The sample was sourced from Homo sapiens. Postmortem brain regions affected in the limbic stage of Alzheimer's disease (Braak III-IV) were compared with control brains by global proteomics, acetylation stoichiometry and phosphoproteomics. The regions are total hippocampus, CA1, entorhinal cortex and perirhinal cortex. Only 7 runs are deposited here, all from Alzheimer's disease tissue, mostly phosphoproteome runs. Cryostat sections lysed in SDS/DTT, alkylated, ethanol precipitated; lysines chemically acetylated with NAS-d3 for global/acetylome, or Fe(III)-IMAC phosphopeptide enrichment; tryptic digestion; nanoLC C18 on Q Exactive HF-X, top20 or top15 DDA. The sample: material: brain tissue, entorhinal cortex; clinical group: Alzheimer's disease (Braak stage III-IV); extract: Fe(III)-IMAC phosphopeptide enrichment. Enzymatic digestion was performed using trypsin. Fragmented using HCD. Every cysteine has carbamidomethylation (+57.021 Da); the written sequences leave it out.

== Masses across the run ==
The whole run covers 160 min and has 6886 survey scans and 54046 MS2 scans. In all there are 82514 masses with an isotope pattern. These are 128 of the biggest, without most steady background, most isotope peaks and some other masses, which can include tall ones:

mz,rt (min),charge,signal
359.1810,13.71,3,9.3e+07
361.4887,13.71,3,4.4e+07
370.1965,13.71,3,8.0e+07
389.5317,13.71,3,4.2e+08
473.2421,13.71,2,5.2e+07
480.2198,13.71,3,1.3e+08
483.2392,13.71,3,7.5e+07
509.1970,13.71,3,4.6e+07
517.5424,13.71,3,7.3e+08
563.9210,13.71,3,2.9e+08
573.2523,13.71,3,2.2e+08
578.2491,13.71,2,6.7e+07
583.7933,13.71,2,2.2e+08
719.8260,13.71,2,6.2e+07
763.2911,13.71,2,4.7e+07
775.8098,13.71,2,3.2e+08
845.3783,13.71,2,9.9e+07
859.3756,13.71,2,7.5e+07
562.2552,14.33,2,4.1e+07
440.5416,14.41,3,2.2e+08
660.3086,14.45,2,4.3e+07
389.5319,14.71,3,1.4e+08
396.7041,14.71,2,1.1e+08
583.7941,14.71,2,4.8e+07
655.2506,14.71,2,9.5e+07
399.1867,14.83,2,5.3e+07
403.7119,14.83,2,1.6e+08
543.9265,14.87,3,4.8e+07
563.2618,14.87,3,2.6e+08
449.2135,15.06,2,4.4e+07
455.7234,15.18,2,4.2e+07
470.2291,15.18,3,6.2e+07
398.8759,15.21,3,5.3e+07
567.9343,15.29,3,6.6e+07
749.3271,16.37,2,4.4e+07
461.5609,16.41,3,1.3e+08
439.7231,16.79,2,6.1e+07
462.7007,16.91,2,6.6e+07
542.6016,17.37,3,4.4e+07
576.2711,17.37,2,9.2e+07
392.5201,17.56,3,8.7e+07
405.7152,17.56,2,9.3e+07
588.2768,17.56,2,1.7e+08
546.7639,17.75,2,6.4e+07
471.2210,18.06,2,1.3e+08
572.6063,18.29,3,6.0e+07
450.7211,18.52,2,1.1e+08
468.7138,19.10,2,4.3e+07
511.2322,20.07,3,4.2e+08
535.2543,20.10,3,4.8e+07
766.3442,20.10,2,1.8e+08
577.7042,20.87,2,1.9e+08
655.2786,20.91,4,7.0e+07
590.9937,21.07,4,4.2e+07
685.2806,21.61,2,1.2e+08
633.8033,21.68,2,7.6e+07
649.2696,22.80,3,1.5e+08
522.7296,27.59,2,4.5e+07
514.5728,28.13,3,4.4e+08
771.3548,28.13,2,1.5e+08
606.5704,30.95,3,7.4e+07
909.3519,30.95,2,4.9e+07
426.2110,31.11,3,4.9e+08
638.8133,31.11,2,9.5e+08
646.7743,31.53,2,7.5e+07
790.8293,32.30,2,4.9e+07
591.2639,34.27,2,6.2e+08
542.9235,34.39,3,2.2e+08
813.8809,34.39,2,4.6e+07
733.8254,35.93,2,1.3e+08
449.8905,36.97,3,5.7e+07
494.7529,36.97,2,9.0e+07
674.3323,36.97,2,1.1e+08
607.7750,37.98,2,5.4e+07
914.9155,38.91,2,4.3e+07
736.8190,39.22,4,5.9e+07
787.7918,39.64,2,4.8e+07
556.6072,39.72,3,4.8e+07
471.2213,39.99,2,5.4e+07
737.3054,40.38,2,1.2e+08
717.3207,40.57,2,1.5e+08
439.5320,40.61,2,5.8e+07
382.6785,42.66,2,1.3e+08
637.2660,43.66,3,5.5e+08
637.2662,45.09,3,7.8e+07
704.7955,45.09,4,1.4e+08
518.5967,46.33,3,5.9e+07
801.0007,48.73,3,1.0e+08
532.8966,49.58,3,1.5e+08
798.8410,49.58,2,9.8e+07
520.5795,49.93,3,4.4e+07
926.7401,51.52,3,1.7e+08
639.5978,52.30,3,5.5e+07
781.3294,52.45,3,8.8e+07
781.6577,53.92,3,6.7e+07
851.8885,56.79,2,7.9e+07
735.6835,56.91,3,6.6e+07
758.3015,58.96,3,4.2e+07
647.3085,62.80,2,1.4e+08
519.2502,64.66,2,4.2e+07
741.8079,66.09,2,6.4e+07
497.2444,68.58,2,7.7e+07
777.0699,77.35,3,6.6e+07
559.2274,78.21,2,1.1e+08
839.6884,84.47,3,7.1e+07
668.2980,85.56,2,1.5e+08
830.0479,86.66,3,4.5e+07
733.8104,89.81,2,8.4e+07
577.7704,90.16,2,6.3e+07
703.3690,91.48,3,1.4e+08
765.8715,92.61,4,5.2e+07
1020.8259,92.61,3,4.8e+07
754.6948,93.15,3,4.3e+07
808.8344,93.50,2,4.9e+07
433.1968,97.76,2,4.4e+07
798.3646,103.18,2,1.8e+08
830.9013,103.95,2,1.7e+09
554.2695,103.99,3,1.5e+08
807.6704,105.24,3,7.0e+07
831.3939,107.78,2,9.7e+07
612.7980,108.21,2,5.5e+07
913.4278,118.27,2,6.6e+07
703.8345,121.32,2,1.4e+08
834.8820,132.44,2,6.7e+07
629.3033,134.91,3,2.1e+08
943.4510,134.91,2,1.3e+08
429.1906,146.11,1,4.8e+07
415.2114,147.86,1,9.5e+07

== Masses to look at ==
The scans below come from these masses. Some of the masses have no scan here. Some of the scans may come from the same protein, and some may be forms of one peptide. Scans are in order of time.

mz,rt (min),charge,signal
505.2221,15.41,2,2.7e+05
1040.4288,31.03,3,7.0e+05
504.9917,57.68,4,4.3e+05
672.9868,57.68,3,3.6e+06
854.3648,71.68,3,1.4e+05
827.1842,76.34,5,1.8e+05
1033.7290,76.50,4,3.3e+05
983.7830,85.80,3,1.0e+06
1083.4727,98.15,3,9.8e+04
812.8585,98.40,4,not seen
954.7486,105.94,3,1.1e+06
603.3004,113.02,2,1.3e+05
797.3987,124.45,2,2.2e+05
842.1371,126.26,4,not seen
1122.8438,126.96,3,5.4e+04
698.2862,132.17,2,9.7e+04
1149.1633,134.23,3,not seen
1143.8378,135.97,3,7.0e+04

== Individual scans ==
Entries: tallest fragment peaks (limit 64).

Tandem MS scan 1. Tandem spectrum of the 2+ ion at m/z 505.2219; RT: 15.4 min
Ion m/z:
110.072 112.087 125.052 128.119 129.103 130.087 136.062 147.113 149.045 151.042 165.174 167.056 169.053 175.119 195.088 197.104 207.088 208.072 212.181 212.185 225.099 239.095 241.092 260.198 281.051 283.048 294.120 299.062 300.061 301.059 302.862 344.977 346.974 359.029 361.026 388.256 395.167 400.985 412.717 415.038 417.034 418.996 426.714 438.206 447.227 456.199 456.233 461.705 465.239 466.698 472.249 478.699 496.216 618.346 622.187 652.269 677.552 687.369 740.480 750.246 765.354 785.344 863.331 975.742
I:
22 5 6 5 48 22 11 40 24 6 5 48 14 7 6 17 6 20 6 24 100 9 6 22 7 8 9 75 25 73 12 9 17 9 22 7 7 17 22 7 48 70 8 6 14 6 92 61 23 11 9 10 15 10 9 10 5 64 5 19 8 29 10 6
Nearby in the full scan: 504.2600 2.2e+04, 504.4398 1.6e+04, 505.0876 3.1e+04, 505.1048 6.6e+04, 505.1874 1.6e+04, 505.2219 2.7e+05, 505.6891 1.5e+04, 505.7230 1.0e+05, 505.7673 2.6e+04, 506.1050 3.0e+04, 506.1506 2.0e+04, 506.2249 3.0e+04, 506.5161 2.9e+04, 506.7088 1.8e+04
Likeliest peptide: SHS(ph)TEQLK
Confidence in the match: very high, 98%
Explained peaks:
y1	147.113
y2	260.198
y3	388.256
y5	618.346
y6	785.344
y7²⁺	461.705
b2	225.099
b5	622.187
b6	750.246
b7	863.331
y1-H2O	129.103
y1-NH3	130.087
y6-H3PO4	687.369
y7-H3PO4²⁺	412.717
b2-H2O	207.088
b3-H3PO4	294.120
b4-H3PO4	395.167
b6-H3PO4	652.269
b7-H3PO4	765.354
a2	197.104
precursor-H3PO4²⁺	456.233
precursor-H2O²⁺	496.216
imm(H)	110.072

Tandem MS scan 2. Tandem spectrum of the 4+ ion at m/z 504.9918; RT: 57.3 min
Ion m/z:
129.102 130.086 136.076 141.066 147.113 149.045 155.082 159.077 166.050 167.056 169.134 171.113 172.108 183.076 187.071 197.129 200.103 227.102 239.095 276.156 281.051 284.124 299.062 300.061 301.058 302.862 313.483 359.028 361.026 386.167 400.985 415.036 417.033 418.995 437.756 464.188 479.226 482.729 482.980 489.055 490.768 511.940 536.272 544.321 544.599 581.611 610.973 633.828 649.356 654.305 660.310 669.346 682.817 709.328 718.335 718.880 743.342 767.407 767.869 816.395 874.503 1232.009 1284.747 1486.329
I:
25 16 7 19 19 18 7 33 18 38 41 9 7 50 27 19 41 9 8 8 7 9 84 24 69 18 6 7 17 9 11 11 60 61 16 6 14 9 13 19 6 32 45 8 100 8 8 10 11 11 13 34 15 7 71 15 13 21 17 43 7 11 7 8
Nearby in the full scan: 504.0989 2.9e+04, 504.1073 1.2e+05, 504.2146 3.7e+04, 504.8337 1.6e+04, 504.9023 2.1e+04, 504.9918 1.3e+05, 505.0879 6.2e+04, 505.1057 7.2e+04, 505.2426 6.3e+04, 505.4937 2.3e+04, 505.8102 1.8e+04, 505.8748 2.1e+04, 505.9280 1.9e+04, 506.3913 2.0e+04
Likeliest peptide: AQGEPVAGHES(ph)PKIPYEK
Confidence in the match: very high, 99%
Explained peaks:
y1	147.113
y2	276.156
y4	536.272
y5	649.356
y7	874.503
y7²⁺	437.756
y10²⁺	654.305
y11²⁺	682.817
y12²⁺	718.335
y12³⁺	479.226
y13²⁺	767.869
y14²⁺	816.395
y14³⁺	544.599
b2	200.103
b4	386.167
y1-H2O	129.102
y1-NH3	130.086
y11-H3PO4²⁺	633.828
y12-H3PO4²⁺	669.346
y12-H2O²⁺	709.328
y13-H3PO4²⁺	718.880
y14-H3PO4²⁺	767.407
b2-NH3	183.076
a2	172.108
int. GE-CO	159.077
int. PV-CO	169.134
int. VA	171.113
int. GE	187.071
int. PV	197.129
int. EP	227.102
int. GEP	284.124
imm(Y)	136.076

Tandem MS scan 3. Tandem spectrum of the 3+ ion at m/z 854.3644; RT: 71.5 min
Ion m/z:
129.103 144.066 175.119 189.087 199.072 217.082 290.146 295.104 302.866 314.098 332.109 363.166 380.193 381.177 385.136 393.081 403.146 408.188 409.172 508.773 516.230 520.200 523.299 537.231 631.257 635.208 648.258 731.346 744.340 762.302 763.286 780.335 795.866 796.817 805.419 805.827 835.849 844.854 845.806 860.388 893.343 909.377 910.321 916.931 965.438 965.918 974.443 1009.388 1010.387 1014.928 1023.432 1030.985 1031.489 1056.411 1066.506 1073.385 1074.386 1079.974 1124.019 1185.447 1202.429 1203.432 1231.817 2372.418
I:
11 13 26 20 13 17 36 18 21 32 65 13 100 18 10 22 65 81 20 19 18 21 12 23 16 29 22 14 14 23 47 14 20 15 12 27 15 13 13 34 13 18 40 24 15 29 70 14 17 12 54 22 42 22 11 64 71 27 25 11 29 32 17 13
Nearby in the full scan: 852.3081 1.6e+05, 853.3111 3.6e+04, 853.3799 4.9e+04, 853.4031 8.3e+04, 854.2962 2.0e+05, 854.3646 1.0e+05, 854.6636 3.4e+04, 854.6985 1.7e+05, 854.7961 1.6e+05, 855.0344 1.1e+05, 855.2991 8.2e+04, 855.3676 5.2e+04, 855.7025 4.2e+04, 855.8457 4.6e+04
Likeliest peptide: DTDALDLEES(ph)SSSDHAERPPGPR
Confidence in the match: very low, 25%
Alternative assignments: DTDALDLEESSSS(ph)DHAERPPGPR (very low, 25%); DTDALDLEESS(ph)SSDHAERPPGPR (very low, 25%); DTDALDLEESSS(ph)SDHAERPPGPR (very low, 20%)
Same sequence; the site is what is uncertain.
Explained peaks, assuming the first:
y1	175.119
y5	523.299
y9²⁺	508.773
y14²⁺	780.335
y15²⁺	844.854
y16²⁺	909.377
y17²⁺	965.918
y18²⁺	1023.432
y19²⁺	1079.974
b2	217.082
b3	332.109
b4	403.146
b5	516.230
b6	631.257
b7	744.340
y14-H3PO4²⁺	731.346
y15-H3PO4²⁺	795.866
y15-H2O²⁺	835.849
y16-H3PO4²⁺	860.388
y17-H3PO4²⁺	916.931
y18-H3PO4²⁺	974.443
y18-NH3²⁺	1014.928
y19-H3PO4²⁺	1030.985
y20-H3PO4²⁺	1066.506
y21-H3PO4²⁺	1124.019
b2-H2O	199.072
b3-H2O	314.098
b4-H2O	385.136
a2	189.087
y19-H3PO4²⁺ 13C	1031.489

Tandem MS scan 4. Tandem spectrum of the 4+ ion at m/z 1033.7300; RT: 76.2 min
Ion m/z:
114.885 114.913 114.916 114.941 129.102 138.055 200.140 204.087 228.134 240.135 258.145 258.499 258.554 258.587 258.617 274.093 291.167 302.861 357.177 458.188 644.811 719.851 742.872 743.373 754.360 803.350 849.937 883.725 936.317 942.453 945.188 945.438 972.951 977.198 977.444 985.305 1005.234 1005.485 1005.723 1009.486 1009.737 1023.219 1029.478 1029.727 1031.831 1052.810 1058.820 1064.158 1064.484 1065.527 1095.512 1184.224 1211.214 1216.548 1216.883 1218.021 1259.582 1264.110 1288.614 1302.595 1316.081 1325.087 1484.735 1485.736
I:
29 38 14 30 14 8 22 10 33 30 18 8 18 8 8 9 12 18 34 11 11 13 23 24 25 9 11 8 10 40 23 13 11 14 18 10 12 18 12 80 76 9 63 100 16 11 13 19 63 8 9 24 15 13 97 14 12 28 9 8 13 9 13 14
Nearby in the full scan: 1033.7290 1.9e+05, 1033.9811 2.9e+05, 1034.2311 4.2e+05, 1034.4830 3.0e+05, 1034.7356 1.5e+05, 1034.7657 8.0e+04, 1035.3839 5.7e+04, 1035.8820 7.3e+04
Likeliest peptide: NIEKPSGTDPAGRDS(ph)PIQSCQDLTPVSHSQSETQLGSK
Confidence in the match: high, 90%
Explained peaks:
y3	291.167
y12	1288.614
y12²⁺	644.811
y14	1484.735
y14²⁺	742.872
y16²⁺	849.937
y23²⁺	1264.110
y29³⁺	1064.158
y34³⁺	1216.548
b2	228.134
b3	357.177
b9	942.453
b14²⁺	719.851
b15²⁺	803.350
y1-H2O	129.102
y5-NH3²⁺	258.145
b15-H3PO4²⁺	754.360
b24-NH3²⁺	1316.081
a2	200.140
precursor-NH3⁴⁺	1029.478
int. PSGTD	458.188
y14²⁺ 13C	743.373
precursor-NH3⁴⁺ 13C	1029.727
y29³⁺ 13C	1064.484
y14 13C	1485.736

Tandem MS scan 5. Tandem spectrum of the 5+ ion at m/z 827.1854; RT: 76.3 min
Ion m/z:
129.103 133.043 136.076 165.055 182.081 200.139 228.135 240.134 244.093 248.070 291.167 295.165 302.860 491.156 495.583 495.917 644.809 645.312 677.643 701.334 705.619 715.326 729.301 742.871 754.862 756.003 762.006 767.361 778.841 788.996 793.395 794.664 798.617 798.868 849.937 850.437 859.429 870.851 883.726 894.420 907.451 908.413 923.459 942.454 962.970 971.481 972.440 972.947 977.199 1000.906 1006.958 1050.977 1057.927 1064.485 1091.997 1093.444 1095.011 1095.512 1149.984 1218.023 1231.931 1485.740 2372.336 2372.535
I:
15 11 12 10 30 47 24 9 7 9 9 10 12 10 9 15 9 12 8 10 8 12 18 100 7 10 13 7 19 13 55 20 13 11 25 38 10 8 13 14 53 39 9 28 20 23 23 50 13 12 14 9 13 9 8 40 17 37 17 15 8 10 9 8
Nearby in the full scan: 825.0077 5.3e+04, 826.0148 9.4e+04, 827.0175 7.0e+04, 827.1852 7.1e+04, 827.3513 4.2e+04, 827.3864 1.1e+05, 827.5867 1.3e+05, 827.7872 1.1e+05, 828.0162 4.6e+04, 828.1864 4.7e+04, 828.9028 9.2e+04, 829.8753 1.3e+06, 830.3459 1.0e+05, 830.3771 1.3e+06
Same neutral mass as scan 4, in a different charge state and at about the same time. The peaks in common include scan 4's b2, b9, y3, y12²⁺, y14²⁺ and y16²⁺.
Likeliest peptide: NIEKPSGTDPAGRDS(ph)PIQSCQDLTPVSHSQSETQLGSK
Confidence in the match: high, 90%
Explained peaks:
y3	291.167
y12²⁺	644.809
y14²⁺	742.871
y14³⁺	495.583
y15²⁺	793.395
y16²⁺	849.937
y17²⁺	907.451
y18²⁺	971.481
y19³⁺	701.334
y20²⁺	1095.011
b2	228.135
b9	942.454
b17²⁺	908.413
b18²⁺	972.440
b19³⁺	677.643
y1-H2O	129.103
y18-NH3²⁺	962.970
b17-H3PO4²⁺	859.429
b18-H3PO4²⁺	923.459
b19-H2O²⁺	1006.958
a2	200.139
int. QD	244.093
int. SC	248.070
int. SCQD	491.156
imm(C(cam))	133.043
y14³⁺ 13C	495.917
y12²⁺ 13C	645.312
y16²⁺ 13C	850.437
b18²⁺ 13C	972.947
y20²⁺ 13C	1095.512

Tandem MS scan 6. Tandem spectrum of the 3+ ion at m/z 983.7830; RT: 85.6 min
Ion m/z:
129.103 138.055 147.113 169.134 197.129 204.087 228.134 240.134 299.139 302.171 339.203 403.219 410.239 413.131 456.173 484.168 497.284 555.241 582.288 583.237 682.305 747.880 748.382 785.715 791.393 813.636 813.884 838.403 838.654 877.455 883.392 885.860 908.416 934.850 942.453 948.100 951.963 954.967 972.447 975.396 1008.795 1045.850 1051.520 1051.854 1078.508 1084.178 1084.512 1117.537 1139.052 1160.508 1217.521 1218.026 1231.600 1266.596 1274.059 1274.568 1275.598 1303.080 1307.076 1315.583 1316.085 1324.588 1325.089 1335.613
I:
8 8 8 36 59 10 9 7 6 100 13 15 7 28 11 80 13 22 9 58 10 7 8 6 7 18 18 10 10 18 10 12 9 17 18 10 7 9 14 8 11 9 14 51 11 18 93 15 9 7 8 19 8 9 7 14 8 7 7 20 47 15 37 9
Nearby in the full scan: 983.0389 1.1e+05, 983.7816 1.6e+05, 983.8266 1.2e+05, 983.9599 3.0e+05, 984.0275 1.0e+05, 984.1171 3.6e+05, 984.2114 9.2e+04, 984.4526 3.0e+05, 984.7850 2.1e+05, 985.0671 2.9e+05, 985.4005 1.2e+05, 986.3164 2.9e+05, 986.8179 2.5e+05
Relative to scan 5, the neutral mass is about 1182.56 Da lighter. Shared peaks include that scan's b2, b9, b17²⁺ and b18²⁺.
Likeliest peptide: NIEKPSGTDPAGRDS(ph)PIQSCQDLTPVS
Confidence in the match: high, 90%
Explained peaks:
y3	302.171
y4	403.219
b2	228.134
b9	942.453
b17²⁺	908.416
b18²⁺	972.447
b22²⁺	1217.521
b23²⁺	1274.059
b24²⁺	1324.588
b24-H3PO4²⁺	1275.598
b24-H2O²⁺	1315.583
b24-NH3²⁺	1316.085
int. PIQ	339.203
int. PSGTDP	555.241
b22²⁺ 13C	1218.026
b23²⁺ 13C	1274.568
b24²⁺ 13C	1325.089

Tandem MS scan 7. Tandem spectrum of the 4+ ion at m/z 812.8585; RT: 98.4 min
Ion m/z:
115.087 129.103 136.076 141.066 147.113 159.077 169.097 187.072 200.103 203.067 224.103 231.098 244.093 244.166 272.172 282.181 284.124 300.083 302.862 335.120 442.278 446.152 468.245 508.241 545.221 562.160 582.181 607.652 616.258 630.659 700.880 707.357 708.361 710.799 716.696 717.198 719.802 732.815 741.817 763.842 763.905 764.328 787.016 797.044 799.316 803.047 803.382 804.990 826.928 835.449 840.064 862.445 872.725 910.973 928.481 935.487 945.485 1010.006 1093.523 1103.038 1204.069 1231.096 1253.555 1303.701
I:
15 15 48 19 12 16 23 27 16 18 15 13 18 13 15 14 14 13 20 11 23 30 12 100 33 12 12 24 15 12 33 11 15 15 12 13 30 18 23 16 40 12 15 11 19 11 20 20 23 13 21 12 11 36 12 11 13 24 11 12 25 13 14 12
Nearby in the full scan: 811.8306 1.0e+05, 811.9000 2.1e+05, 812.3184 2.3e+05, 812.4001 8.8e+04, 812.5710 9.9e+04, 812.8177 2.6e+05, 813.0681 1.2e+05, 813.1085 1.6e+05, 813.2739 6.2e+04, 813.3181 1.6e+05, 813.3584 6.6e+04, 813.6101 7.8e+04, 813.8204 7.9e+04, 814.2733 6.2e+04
Likeliest peptide: DSDQVAQSDGEES(ph)PAAEEQLLGEHIKEEK
Confidence in the match: high, 90%
Explained peaks:
y1	147.113
y14²⁺	826.928
y15²⁺	862.445
y16²⁺	910.973
y16³⁺	607.652
b2	203.067
b4	446.152
b5	545.221
b6	616.258
y1-H2O	129.103
y17-H3PO4²⁺	945.485
y18-H3PO4²⁺	1010.006
y20-H3PO4²⁺	1103.038
y22-H3PO4²⁺	1204.069
b3-H2O	300.083

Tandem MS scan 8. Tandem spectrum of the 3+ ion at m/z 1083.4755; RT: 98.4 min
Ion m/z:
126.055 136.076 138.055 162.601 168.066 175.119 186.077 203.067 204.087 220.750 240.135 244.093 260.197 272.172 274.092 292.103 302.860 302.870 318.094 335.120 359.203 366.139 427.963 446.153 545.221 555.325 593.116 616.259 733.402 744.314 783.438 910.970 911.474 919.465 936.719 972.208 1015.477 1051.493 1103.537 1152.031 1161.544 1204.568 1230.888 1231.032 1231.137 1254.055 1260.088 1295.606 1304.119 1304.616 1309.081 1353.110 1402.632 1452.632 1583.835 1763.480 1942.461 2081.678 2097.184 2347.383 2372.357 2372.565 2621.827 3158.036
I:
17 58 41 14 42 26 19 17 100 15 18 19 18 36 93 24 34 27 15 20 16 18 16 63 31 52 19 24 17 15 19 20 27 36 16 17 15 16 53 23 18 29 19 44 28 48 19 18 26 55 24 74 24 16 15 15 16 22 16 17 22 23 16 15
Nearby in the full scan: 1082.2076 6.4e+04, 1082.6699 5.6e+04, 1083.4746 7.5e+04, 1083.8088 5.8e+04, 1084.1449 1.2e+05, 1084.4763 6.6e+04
Same neutral mass as scan 7, at another charge and at about the same time. The peaks in common include scan 7's b2, b4, b5, b6 and y16²⁺.
Likeliest peptide: DSDQVAQSDGEES(ph)PAAEEQLLGEHIKEEK
Confidence in the match: high, 90%
Explained peaks:
y6	783.438
y16²⁺	910.970
y20²⁺	1152.031
b2	203.067
b3	318.094
b4	446.153
b5	545.221
b6	616.259
b7	744.314
y16²⁺ 13C	911.474

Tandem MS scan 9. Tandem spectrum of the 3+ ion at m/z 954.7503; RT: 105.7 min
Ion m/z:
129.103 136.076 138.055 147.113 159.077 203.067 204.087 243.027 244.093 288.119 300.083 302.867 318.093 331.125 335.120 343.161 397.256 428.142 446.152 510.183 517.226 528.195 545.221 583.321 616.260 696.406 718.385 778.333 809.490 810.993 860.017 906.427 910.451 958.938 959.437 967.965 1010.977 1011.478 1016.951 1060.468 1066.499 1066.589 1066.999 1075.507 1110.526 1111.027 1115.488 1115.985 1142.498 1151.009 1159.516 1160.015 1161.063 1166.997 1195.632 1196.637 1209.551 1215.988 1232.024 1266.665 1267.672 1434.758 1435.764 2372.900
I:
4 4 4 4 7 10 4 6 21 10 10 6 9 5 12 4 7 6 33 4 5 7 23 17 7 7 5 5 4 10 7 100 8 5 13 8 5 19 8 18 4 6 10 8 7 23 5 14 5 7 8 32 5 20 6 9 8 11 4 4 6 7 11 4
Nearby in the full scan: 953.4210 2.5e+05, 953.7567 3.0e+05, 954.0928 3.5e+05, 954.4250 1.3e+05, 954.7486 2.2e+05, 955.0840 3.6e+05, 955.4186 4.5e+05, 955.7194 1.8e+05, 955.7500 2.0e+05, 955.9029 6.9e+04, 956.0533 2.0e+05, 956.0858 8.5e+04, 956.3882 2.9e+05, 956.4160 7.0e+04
Relative to scan 8, the neutral mass is about 386.18 Da lighter. The peaks in common include scan 8's b2, b3, b4, b5 and b6. Moved by the same mass, divided by the ion's charge: scan 8's y6 to 397.256 (y3 here), y20²⁺ to 958.938 (y17²⁺ here).
Likeliest peptide: DSDQVAQSDGEES(ph)PAAEEQLLGEHIK
Confidence in the match: very high, 98%
Explained peaks:
y1	147.113
y3	397.256
y5	583.321
y6	696.406
y7	809.490
y9	1066.589
y10	1195.632
y11	1266.665
y13	1434.758
y17²⁺	958.938
y21²⁺	1159.516
b2	203.067
b3	318.093
b4	446.152
b5	545.221
b6	616.260
y1-H2O	129.103
y19-H3PO4²⁺	1010.977
y20-NH3²⁺	1115.488
y21-H3PO4²⁺	1110.526
y21-NH3²⁺	1151.009
b3-H2O	300.083
b4-H2O	428.142
b5-NH3	528.195
a5	517.226
int. SDQ	331.125
int. DQV	343.161
y13 13C	1435.764

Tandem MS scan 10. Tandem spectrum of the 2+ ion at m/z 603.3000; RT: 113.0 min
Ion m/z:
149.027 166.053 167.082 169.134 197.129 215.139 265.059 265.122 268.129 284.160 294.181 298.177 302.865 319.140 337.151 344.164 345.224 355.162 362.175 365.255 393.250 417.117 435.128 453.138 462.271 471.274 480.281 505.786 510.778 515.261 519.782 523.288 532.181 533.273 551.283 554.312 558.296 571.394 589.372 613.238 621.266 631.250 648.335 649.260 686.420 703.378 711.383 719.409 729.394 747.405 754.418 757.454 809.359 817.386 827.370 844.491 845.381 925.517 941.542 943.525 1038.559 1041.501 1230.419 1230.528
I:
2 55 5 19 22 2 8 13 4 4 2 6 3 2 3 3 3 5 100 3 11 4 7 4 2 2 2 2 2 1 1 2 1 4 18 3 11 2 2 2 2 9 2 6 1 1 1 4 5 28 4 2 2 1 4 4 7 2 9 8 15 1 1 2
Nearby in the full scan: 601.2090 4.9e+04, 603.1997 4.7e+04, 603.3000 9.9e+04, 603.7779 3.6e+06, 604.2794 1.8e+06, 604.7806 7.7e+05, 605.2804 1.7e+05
Likeliest peptide: PS(ph)PSADLLGLR
Confidence in the match: high, 90%
Explained peaks:
y3	345.224
y5	571.394
y6	686.420
y7	757.454
y8	844.491
y9	941.542
y9²⁺	471.274
b2	265.059
y9-H2O²⁺	462.271
y10-H3PO4²⁺	505.786
b2-H3PO4	167.082
precursor-H3PO4²⁺	554.312

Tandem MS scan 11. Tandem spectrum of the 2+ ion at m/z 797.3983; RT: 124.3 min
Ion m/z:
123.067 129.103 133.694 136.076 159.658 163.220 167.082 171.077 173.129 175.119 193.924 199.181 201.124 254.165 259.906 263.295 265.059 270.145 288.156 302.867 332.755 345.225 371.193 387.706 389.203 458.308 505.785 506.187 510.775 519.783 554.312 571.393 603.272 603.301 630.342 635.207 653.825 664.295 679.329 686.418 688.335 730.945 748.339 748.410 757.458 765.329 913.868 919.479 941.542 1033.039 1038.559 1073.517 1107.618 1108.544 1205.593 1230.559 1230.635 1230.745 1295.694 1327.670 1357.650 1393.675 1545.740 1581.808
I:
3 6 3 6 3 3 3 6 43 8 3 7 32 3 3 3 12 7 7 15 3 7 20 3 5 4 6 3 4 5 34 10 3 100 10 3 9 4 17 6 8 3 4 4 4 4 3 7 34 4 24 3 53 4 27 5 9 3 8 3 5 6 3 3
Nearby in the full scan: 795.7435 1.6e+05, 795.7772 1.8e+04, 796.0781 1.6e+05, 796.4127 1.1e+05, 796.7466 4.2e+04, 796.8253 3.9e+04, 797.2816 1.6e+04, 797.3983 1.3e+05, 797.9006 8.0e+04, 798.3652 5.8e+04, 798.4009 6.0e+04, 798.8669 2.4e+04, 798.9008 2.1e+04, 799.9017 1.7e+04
Relative to scan 10, the neutral mass is about 388.20 Da heavier. The peaks in common include that scan's y3, y5, y6, y7 and y9.
Likeliest peptide: TVSTPS(ph)PSADLLGLR
Confidence in the match: very high, 99%
Explained peaks:
y1	175.119
y3	345.225
y4	458.308
y5	571.393
y6	686.418
y7	757.458
y9	941.542
y10	1108.544
y11	1205.593
y11²⁺	603.301
y12²⁺	653.825
y13	1393.675
b2	201.124
b3	288.156
b4	389.203
y10-H3PO4²⁺	505.785
y11-H3PO4	1107.618
y11-H3PO4²⁺	554.312
y13-H3PO4	1295.694
y13-H2O²⁺	688.335
b3-H2O	270.145
b4-H2O	371.193
a2	173.129
precursor-H3PO4²⁺	748.410
int. PS(ph)	265.059
int. PS(ph)PSAD	635.207

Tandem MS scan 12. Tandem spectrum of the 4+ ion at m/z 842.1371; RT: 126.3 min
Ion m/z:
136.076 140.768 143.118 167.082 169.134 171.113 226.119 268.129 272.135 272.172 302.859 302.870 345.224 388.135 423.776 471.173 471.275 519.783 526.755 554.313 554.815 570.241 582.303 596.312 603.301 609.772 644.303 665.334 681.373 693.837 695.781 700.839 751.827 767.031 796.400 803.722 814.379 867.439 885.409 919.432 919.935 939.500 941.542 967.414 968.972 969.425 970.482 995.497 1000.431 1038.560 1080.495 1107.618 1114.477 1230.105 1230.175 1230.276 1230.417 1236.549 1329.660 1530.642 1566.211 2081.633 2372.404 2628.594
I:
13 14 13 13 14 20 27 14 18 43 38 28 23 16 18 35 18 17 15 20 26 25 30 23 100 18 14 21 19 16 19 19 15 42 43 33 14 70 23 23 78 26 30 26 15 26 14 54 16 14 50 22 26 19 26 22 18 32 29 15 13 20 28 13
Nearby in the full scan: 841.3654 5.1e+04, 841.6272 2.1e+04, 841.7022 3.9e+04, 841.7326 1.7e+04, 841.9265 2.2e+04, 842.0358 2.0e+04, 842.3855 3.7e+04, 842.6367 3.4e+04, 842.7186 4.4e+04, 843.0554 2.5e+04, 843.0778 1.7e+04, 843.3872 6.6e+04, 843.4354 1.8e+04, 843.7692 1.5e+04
Relative to scan 11, the neutral mass is about 1771.74 Da heavier. Recurring here: scan 11's y3, y9 and y11²⁺.
Likeliest peptide: RDPSSNDIN(deam)GGM(ox)EPTPSTVSTPS(ph)PSADLLGLR
Confidence in the match: high, 85%
Explained peaks:
y3	345.224
y9	941.542
y9²⁺	471.275
y11²⁺	603.301
b2	272.135
b8	885.409
b9	1000.431
b11	1114.477
b13²⁺	695.781
y11-H3PO4	1107.618
y11-H3PO4²⁺	554.313
y19-H3PO4²⁺	939.500
y11-H3PO4²⁺ 13C	554.815

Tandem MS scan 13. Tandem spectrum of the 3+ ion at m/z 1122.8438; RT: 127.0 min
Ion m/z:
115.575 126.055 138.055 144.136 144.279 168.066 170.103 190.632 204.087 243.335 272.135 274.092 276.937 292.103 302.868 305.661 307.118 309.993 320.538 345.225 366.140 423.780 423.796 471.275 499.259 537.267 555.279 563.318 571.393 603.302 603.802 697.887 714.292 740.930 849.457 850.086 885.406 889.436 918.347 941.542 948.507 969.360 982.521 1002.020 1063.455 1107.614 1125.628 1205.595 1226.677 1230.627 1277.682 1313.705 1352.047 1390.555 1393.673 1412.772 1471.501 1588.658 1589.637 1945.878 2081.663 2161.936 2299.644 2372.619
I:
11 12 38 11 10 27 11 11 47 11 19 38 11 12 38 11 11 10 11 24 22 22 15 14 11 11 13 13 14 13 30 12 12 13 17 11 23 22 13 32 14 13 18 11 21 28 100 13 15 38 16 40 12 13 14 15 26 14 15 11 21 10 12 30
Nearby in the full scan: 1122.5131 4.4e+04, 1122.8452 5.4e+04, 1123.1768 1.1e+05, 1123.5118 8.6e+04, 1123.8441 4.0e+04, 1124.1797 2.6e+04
Likeliest peptide: RDPS(ph)SNDIN(deam)GGM(ox)EPTPSTVSTPSPSADLLGLR with an M+1 precursor
Confidence in the match: moderate, 70%
Alternative assignments: RDPS(ph)SN(deam)DINGGM(ox)EPTPSTVSTPSPSADLLGLR with an M+1 precursor (very low, 10%)
Explained peaks, assuming the first:
y3	345.225
y5	571.393
y9	941.542
y9²⁺	471.275
y11	1125.628
y11²⁺	563.318
y12	1226.677
y13	1313.705
y14	1412.772
y17²⁺	849.457
y19²⁺	948.507
b2	272.135
y11-H2O	1107.614
y14-H2O²⁺	697.887
b17-NH3²⁺	918.347

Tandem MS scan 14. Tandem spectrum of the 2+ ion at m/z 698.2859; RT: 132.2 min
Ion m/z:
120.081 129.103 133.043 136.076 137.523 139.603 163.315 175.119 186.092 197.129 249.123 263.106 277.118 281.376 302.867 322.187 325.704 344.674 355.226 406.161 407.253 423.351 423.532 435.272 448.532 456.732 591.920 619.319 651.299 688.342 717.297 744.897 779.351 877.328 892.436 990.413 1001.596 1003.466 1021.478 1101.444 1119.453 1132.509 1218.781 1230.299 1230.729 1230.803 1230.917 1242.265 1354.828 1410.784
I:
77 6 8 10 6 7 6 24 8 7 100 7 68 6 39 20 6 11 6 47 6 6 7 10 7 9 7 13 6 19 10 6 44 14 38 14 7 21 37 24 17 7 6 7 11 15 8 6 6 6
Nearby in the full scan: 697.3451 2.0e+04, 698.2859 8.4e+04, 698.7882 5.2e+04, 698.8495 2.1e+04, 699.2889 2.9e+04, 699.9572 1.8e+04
Likeliest peptide: FEELCS(ph)DLFR
Confidence in the match: very high, 99%
Explained peaks:
y1	175.119
y2	322.187
y3	435.272
y5	717.297
y6	877.328
y7	990.413
y8	1119.453
b2	277.118
b3	406.161
y5-H3PO4	619.319
y6-H3PO4	779.351
y7-H3PO4	892.436
y8-H3PO4	1021.478
y8-H2O	1101.444
a2	249.123
imm(F)	120.081
imm(C(cam))	133.043

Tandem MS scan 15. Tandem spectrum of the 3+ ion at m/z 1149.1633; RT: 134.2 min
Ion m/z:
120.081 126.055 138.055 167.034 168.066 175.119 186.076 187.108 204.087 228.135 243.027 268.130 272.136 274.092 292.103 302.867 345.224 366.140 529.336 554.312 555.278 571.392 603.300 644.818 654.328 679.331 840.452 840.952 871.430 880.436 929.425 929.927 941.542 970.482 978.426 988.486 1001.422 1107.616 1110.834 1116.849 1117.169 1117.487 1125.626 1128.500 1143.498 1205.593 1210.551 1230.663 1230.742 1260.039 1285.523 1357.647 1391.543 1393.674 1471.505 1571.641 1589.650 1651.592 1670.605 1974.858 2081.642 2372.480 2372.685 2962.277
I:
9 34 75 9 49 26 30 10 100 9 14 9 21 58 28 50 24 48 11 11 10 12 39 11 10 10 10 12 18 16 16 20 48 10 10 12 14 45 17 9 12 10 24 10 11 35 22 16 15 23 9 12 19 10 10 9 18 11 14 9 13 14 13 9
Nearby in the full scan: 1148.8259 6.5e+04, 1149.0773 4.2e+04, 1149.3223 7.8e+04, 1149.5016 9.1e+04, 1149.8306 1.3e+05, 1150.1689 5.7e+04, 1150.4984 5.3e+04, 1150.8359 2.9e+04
Relative to scan 12, this peptide measures about 79.95 Da heavier. Shared peaks include that scan's b2, y3, y9 and y11²⁺.
Likeliest peptide: RDPS(ph)SNDIN(deam)GGM(ox)EPTPSTVSTPS(ph)PSADLLGLR
Confidence in the match: low, 55%
Alternative assignments: RDPSSNDINGGM(ox)EPTPSTVST(ph)PS(ph)PSADLLGLR with an M+1 precursor (very low, 10%); RDPS(ph)SN(deam)DINGGM(ox)EPTPSTVSTPS(ph)PSADLLGLR (very low, 10%)
Explained peaks, assuming the first:
y1	175.119
y3	345.224
y5	571.392
y9	941.542
y11	1205.593
y11²⁺	603.300
y13	1393.674
y19²⁺	988.486
b2	272.136
y11-H3PO4	1107.616
y11-H3PO4²⁺	554.312
y12-H2O²⁺	644.818
y17-H3PO4²⁺	840.452
y17-H2O²⁺	880.436
b15-NH3	1651.592
precursor-NH3³⁺	1143.498
y17-H3PO4²⁺ 13C	840.952

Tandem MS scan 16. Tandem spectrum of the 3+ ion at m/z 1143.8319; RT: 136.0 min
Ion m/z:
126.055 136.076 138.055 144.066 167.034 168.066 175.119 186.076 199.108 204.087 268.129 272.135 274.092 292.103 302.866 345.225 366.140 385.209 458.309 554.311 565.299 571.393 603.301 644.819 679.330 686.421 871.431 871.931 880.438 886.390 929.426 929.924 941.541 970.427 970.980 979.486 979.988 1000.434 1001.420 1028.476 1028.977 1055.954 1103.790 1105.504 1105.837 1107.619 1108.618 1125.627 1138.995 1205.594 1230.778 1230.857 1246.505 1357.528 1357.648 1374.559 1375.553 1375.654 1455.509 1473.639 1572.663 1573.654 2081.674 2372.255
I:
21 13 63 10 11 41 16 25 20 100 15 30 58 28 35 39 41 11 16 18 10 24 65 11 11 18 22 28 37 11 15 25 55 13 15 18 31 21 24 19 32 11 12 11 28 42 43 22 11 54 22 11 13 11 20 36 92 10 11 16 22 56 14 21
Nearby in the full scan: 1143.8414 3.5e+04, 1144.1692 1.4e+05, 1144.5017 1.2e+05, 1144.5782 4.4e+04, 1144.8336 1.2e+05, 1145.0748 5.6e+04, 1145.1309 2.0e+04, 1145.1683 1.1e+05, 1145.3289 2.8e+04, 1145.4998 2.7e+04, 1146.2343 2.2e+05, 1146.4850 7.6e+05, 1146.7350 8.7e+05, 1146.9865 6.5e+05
Compared with scan 12, the neutral mass is about 63.95 Da heavier. Recurring here: scan 12's b2, b9, y3, y9 and y11²⁺.
Likeliest peptide: RDPSSN(deam)DINGGMEPTPSTVS(ph)TPS(ph)PSADLLGLR
Confidence in the match: moderate, 65%
Alternative assignments: RDPSSNDIN(deam)GGMEPTPSTVS(ph)TPS(ph)PSADLLGLR (very low, 25%)
Explained peaks, assuming the first:
y1	175.119
y3	345.225
y4	458.309
y5	571.393
y6	686.421
y9	941.541
y11	1205.594
y11²⁺	603.301
y13	1473.639
y17²⁺	929.426
y19²⁺	1028.476
b2	272.135
b8	886.390
b9	1000.434
b13	1374.559
b15	1572.663
y11-H3PO4	1107.619
y11-H3PO4²⁺	554.311
y12-H2O²⁺	644.819
y13-H3PO4	1375.654
y17-H3PO4²⁺	880.438
y19-H3PO4²⁺	979.486
b13-NH3	1357.528
b19-NH3²⁺	970.427
int. PSTV	385.209
y17²⁺ 13C	929.924
y19-H3PO4²⁺ 13C	979.988
y19²⁺ 13C	1028.977
y11-H3PO4 13C	1108.618

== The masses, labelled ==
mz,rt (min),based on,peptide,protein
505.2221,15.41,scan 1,SHS(ph)TEQLK,OSBPL10
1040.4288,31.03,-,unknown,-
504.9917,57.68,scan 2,AQGEPVAGHES(ph)PKIPYEK,SEC31A
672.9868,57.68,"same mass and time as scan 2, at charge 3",AQGEPVAGHES(ph)PKIPYEK,SEC31A
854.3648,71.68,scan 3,DTDALDLEES(ph)SSSDHAERPPGPR (site uncertain),ADRA2A
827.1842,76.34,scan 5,NIEKPSGTDPAGRDS(ph)PIQSCQDLTPVSHSQSETQLGSK,DCC
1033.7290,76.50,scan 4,NIEKPSGTDPAGRDS(ph)PIQSCQDLTPVSHSQSETQLGSK,DCC
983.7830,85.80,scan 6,NIEKPSGTDPAGRDS(ph)PIQSCQDLTPVS,DCC
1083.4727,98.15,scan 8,DSDQVAQSDGEES(ph)PAAEEQLLGEHIKEEK,SEC31A
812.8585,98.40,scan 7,DSDQVAQSDGEES(ph)PAAEEQLLGEHIKEEK,SEC31A
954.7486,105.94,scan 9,DSDQVAQSDGEES(ph)PAAEEQLLGEHIK,SEC31A
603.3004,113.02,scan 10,PS(ph)PSADLLGLR,AP2A1
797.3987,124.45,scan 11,TVSTPS(ph)PSADLLGLR,AP2A1
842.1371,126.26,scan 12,RDPSSNDIN(deam)GGM(ox)EPTPSTVSTPS(ph)PSADLLGLR,AP2A1
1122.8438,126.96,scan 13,RDPS(ph)SNDIN(deam)GGM(ox)EPTPSTVSTPSPSADLLGLR with an M+1 precursor (uncertain),"AP2A1, if the peptide is right"
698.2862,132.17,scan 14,FEELCS(ph)DLFR,HSPA1A (or a close relative)
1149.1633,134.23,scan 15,RDPS(ph)SNDIN(deam)GGM(ox)EPTPSTVSTPS(ph)PSADLLGLR (uncertain),"AP2A1, if the peptide is right"
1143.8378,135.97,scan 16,RDPSSN(deam)DINGGMEPTPSTVS(ph)TPS(ph)PSADLLGLR (uncertain),AP2A1

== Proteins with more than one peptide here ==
- Scans 2, 7, 8 and 9: 3 peptides of Protein transport protein Sec31A (SEC31A, O94979). These scans cover residues 520-548 and 789-806 of its 1220 residues.
- Scans 4, 5 and 6: 2 peptides of Netrin receptor DCC (DCC, P43146). These scans cover residues 1164-1201 of its 1447 residues.
- Scans 10, 11, 12 and 16: 3 peptides of AP-2 complex subunit alpha-1 (AP2A1, O95782). These scans cover residues 633-664 of its 977 residues. Scans 13 and 15 may belong here too.